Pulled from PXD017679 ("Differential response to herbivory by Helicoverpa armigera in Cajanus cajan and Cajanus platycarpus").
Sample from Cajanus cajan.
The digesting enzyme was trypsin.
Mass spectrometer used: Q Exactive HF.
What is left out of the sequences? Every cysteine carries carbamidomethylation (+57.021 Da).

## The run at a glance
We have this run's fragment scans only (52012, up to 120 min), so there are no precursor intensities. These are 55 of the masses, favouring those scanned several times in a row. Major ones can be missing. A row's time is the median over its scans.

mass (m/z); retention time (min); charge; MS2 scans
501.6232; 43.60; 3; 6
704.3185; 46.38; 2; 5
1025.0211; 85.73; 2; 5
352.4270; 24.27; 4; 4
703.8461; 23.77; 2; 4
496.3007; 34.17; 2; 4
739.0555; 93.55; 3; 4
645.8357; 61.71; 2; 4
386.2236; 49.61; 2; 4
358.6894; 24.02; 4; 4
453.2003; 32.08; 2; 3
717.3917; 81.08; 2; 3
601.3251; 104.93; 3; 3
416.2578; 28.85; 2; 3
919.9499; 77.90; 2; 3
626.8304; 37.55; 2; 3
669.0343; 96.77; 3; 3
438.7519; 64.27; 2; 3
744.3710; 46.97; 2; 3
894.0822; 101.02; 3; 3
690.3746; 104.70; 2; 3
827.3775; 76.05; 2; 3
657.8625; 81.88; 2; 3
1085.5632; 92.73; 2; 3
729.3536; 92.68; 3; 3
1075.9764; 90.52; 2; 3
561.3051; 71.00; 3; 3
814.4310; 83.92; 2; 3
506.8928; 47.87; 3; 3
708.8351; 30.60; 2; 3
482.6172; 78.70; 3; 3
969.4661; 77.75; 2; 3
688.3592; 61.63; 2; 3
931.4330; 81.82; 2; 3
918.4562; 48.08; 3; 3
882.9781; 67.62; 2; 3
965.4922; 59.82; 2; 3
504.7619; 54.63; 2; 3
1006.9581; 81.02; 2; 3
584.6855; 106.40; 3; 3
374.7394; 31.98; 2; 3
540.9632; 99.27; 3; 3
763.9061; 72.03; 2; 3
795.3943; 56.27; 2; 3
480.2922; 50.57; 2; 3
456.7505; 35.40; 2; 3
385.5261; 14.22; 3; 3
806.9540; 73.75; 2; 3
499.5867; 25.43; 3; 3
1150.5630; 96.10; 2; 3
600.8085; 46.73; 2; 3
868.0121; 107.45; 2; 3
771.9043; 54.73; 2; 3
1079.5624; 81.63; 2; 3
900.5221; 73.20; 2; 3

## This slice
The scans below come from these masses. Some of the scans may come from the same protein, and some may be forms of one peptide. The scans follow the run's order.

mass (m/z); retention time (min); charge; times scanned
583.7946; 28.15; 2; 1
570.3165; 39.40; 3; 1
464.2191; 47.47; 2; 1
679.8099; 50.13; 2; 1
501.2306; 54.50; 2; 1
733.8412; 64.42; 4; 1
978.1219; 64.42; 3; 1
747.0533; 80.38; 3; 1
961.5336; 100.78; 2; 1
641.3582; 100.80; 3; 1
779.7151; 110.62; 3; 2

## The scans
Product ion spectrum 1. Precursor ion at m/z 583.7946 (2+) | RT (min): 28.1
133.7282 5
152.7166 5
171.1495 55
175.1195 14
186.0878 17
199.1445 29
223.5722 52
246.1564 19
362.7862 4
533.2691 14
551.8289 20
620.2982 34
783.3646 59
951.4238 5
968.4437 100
Proposed peptide: VVGQYSSAEAR
Reliability: 0.99
Protein: Thioredoxin-like protein HCF164, chloroplastic (KK1_012992, A0A151TI05)
Peak assignments: 171.1495 is a2 | 175.1195 is y1 | 186.0878 is int(GQ) | 199.1445 is b2 | 246.1564 is y2 | 533.2691 is y5 | 620.2982 is y6 | 783.3646 is y7 | 951.4238 is y9-17 | 968.4437 is y9

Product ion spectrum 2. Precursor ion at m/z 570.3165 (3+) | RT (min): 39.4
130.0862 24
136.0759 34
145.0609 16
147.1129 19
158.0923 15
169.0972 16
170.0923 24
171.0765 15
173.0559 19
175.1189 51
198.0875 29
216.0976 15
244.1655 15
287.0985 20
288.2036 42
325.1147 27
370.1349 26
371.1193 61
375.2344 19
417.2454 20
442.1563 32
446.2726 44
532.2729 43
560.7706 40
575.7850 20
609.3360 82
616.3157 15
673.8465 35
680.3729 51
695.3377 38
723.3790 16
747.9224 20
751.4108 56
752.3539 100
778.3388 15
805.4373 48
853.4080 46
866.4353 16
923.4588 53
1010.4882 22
Proposed peptide: VDQLRPGTSGHTLTVK
Reliability: 0.60
Protein: Uncharacterized protein At4g28440 family (KK1_012449, A0A151TGI6), if the peptide is right
Peak assignments: 130.0862 is y1-17 | 147.1129 is y1 | 616.3157 is b12-18^2 | 723.3790 is b14-18^2 | 747.9224 is y14^2 | 805.4373 is y15^2

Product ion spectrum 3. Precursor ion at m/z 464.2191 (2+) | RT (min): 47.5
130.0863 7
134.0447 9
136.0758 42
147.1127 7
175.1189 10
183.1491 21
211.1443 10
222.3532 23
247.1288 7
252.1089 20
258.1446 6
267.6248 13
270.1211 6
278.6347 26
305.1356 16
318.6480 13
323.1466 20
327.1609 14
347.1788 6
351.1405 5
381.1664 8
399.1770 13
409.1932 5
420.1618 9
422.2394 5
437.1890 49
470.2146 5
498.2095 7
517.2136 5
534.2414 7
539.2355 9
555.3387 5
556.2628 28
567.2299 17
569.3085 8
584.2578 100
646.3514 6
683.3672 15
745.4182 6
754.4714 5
Proposed peptide: NAHNFPLD
Reliability: 0.99
Protein: Photosystem II protein D1 (psbA, A0A1D8DAP9)
Peak assignments: 134.0447 is y1 | 247.1288 is y2 | 305.1356 is b3-18 | 323.1466 is b3 | 399.1770 is int(HNF) | 409.1932 is a4 | 420.1618 is b4-17 | 437.1890 is b4 | 470.2146 is int(AHNF) | 556.2628 is a5 | 567.2299 is b5-17 | 584.2578 is b5

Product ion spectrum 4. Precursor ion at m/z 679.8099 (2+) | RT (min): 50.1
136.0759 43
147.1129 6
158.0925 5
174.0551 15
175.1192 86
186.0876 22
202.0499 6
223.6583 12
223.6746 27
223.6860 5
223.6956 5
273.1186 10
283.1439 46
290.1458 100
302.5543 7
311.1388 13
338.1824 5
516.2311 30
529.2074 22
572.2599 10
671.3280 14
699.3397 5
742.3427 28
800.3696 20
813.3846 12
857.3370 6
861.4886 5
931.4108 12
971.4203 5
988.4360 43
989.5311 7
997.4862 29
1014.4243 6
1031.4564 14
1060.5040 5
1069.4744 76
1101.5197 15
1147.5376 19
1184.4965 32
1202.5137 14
Proposed peptide: none found

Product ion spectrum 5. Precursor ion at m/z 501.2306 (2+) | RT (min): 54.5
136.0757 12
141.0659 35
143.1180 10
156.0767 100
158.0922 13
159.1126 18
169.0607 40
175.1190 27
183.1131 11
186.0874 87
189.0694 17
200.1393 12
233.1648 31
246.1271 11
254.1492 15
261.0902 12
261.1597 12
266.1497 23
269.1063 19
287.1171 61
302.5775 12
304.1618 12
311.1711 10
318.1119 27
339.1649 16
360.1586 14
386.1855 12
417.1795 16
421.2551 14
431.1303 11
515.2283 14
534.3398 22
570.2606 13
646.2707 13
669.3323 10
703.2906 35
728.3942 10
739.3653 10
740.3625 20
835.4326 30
Proposed peptide: ANLGMEVMH
Reliability: 0.99
Protein: Photosystem II protein D1 (psbA, A0A1D8DAP9)
Peak assignments: 156.0767 is y1 | 158.0922 is a2 | 169.0607 is b2-17 | 186.0874 is b2 | 189.0694 is int(GM) | 261.0902 is int(ME) | 269.1063 is y2-18 | 287.1171 is y2 | 318.1119 is int(GME) | 339.1649 is b4-17 | 360.1586 is int(MEV) | 386.1855 is y3 | 417.1795 is int(GMEV) | 515.2283 is y4 | 646.2707 is y5 | 703.2906 is y6

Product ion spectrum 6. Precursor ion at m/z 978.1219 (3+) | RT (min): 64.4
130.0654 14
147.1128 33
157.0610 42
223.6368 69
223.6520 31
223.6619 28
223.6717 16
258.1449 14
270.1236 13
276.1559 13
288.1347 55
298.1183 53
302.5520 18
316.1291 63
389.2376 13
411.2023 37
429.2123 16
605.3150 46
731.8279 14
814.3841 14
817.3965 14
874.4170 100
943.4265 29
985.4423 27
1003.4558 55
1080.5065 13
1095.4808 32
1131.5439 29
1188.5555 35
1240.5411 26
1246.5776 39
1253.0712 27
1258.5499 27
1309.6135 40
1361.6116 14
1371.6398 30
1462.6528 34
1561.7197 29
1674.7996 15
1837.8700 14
Proposed peptide: EWLESQGHQYIVTDDKEGPDSELEK
Reliability: 0.99
Protein: Formate dehydrogenase, mitochondrial (KK1_039437, A0A151R9F0)
Peak assignments: 147.1128 is y1 | 258.1449 is y2-18 | 276.1559 is y2 | 288.1347 is a2 | 298.1183 is b2-18 | 316.1291 is b2 | 389.2376 is y3 | 411.2023 is b3-18 | 429.2123 is b3 | 605.3150 is y5 | 731.8279 is y13^2 | 817.3965 is y7 | 874.4170 is y8 | 985.4423 is y9-18 | 1003.4558 is y9 | 1080.5065 is y19^2 | 1095.4808 is b9 | 1131.5439 is y10 | 1240.5411 is b10-18 | 1246.5776 is y11 | 1258.5499 is b10 | 1361.6116 is y12 | 1371.6398 is b11 | 1462.6528 is y13 | 1561.7197 is y14 | 1674.7996 is y15 | 1837.8700 is y16

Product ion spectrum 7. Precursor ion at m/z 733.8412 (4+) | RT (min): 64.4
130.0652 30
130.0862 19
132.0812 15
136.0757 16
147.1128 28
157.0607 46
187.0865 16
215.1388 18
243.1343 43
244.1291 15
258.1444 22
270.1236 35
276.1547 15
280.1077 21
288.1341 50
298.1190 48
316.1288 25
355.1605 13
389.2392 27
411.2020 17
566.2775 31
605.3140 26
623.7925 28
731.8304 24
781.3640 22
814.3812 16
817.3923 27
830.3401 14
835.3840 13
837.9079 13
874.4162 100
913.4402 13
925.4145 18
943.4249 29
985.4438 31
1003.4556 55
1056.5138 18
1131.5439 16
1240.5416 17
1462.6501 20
Same neutral mass as scan 6, at another charge and at about the same time. Shared peaks include scan 6's y3, y5, y7, y8, y9, y10, y13 and y13^2.
Proposed peptide: EWLESQGHQYIVTDDKEGPDSELEK
Reliability: 0.99
Protein: Formate dehydrogenase, mitochondrial (KK1_039437, A0A151R9F0)
Peak assignments: 130.0862 is y1-17 | 136.0757 is imm Y | 147.1128 is y1 | 215.1388 is int(LE-28) | 243.1343 is int(LE) | 244.1291 is int(DK) | 258.1444 is y2-18 | 276.1547 is y2 | 288.1341 is a2 | 298.1190 is b2-18 | 316.1288 is b2 | 389.2392 is y3 | 411.2020 is b3-18 | 566.2775 is y10^2 | 605.3140 is y5 | 623.7925 is y11^2 | 731.8304 is y13^2 | 781.3640 is y14^2 | 817.3923 is y7 | 835.3840 is y22^3 | 837.9079 is y15^2 | 874.4162 is y8 | 985.4438 is y9-18 | 1003.4556 is y9 | 1131.5439 is y10 | 1240.5416 is b10-18 | 1462.6501 is y13

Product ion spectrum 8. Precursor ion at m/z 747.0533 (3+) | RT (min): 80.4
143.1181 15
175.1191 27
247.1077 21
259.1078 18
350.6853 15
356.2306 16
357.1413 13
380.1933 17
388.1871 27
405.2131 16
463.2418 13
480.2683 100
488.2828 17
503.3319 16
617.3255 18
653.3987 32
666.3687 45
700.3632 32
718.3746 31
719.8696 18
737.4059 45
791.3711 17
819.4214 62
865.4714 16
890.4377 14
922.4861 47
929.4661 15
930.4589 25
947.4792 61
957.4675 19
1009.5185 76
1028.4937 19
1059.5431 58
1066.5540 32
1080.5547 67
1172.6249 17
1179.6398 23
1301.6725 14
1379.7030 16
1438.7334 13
Proposed peptide: QYLLENVDALASGQASVPHAR
Reliability: 0.99
Protein: Thioredoxin-like protein HCF164, chloroplastic (KK1_012992, A0A151TI05)
Peak assignments: 175.1191 is y1 | 388.1871 is b3-17 | 405.2131 is b3 | 463.2418 is y4-17 | 480.2683 is y4 | 666.3687 is y6 | 737.4059 is y7 | 865.4714 is y8 | 922.4861 is y9 | 957.4675 is b8-18 | 1009.5185 is y10 | 1080.5547 is y11 | 1379.7030 is y14

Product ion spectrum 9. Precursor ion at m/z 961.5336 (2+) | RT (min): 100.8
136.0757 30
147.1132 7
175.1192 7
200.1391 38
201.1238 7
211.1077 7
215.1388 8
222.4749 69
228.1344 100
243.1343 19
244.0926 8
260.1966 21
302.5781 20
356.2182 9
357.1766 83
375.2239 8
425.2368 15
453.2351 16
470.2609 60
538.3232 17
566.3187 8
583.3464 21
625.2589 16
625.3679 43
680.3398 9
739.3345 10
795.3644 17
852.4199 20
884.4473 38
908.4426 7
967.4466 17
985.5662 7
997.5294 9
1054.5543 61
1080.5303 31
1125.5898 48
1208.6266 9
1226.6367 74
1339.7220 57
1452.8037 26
Proposed peptide: NLELLLTAGIGSDHIDLK
Reliability: 0.99
Protein: Formate dehydrogenase, mitochondrial (KK1_039437, A0A151R9F0)
Peak assignments: 147.1132 is y1 | 200.1391 is a2 | 211.1077 is b2-17 | 215.1388 is int(LT) | 228.1344 is b2 | 243.1343 is int(LE) | 260.1966 is y2 | 356.2182 is int(LEL) | 357.1766 is b3 | 375.2239 is y3 | 453.2351 is b4-17 | 470.2609 is b4 | 566.3187 is b5-17 | 583.3464 is b5 | 625.3679 is y5 | 884.4473 is y8 | 997.5294 is y9 | 1054.5543 is y10 | 1125.5898 is y11 | 1208.6266 is y12-18 | 1226.6367 is y12 | 1339.7220 is y13 | 1452.8037 is y14

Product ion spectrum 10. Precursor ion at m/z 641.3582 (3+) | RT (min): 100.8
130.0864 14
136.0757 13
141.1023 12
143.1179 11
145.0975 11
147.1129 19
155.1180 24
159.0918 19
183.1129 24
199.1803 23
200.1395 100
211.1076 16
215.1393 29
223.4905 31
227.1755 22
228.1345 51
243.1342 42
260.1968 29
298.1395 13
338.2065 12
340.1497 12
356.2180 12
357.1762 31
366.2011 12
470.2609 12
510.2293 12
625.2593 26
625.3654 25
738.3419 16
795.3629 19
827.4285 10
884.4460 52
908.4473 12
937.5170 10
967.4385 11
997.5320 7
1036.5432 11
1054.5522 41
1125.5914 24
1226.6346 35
The same neutral mass as scan 9, at another charge and at about the same time. Recurring here: scan 9's y1, y2, y5, y8, y9, y10, y11 and y12.
Proposed peptide: NLELLLTAGIGSDHIDLK
Reliability: 0.99
Protein: Formate dehydrogenase, mitochondrial (KK1_039437, A0A151R9F0)
Peak assignments: 130.0864 is y1-17 | 147.1129 is y1 | 199.1803 is int(LL-28) | 200.1395 is a2 | 211.1076 is b2-17 | 215.1393 is int(LT) | 227.1755 is int(LL) | 228.1345 is b2 | 243.1342 is int(LE) | 260.1968 is y2 | 338.2065 is int(LEL-18) | 340.1497 is b3-17 | 356.2180 is int(LEL) | 357.1762 is b3 | 470.2609 is b4 | 625.3654 is y5 | 827.4285 is y7 | 884.4460 is y8 | 997.5320 is y9 | 1036.5432 is y10-18 | 1054.5522 is y10 | 1125.5914 is y11 | 1226.6346 is y12

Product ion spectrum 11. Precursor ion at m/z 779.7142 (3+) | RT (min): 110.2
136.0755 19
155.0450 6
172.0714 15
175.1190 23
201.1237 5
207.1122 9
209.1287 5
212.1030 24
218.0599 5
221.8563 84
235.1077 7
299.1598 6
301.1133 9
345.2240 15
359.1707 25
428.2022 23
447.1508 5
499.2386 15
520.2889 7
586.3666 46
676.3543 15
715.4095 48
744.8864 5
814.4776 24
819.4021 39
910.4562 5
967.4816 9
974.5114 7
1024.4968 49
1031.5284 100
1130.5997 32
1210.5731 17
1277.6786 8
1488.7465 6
Proposed peptide: GNEYASLNPNFVGCVEGALGIR
Reliability: 0.99
Protein: Formate dehydrogenase, mitochondrial (KK1_039437, A0A151R9F0)
Peak assignments: 136.0755 is imm Y | 155.0450 is b2-17 | 172.0714 is b2 | 175.1190 is y1 | 201.1237 is int(SL) | 207.1122 is int(YA-28) | 212.1030 is int(NP) | 218.0599 is int(GC) | 235.1077 is int(YA) | 301.1133 is b3 | 345.2240 is y3 | 359.1707 is int(PNF) | 447.1508 is b4-17 | 586.3666 is y6 | 715.4095 is y7 | 744.8864 is y14^2 | 814.4776 is y8 | 974.5114 is y9 | 1031.5284 is y10 | 1130.5997 is y11

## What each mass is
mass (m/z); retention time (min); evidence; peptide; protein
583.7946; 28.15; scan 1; VVGQYSSAEAR; Thioredoxin-like protein HCF164, chloroplastic (A0A151TI05)
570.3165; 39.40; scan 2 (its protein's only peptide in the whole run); VDQLRPGTSGHTLTVK (uncertain); Uncharacterized protein At4g28440 family (A0A151TGI6), if the peptide is right (rests on one peptide)
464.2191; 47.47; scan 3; NAHNFPLD; psbA
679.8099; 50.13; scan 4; unlabelled; -
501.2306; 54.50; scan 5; ANLGMEVMH; psbA
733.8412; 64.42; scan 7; EWLESQGHQYIVTDDKEGPDSELEK; Formate dehydrogenase, mitochondrial (A0A151R9F0)
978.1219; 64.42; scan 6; EWLESQGHQYIVTDDKEGPDSELEK; Formate dehydrogenase, mitochondrial (A0A151R9F0)
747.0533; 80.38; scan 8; QYLLENVDALASGQASVPHAR; Thioredoxin-like protein HCF164, chloroplastic (A0A151TI05)
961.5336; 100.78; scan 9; NLELLLTAGIGSDHIDLK; Formate dehydrogenase, mitochondrial (A0A151R9F0)
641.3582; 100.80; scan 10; NLELLLTAGIGSDHIDLK; Formate dehydrogenase, mitochondrial (A0A151R9F0)
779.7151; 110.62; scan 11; GNEYASLNPNFVGCVEGALGIR; Formate dehydrogenase, mitochondrial (A0A151R9F0)

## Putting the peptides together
- Scans 1 and 8: 2 peptides of Thioredoxin-like protein HCF164, chloroplastic (KK1_012992, A0A151TI05). These scans cover residues 206-237 of its 249 residues.
- Scans 3 and 5: 2 peptides of Photosystem II protein D1 (psbA, A0A1D8DAP9). These scans cover residues 324-332 and 335-342 of its 353 residues.
- Scans 6, 7, 9, 10 and 11: 3 peptides of Formate dehydrogenase, mitochondrial (KK1_039437, A0A151R9F0). These scans cover residues 46-92 and 120-137 of its 385 residues.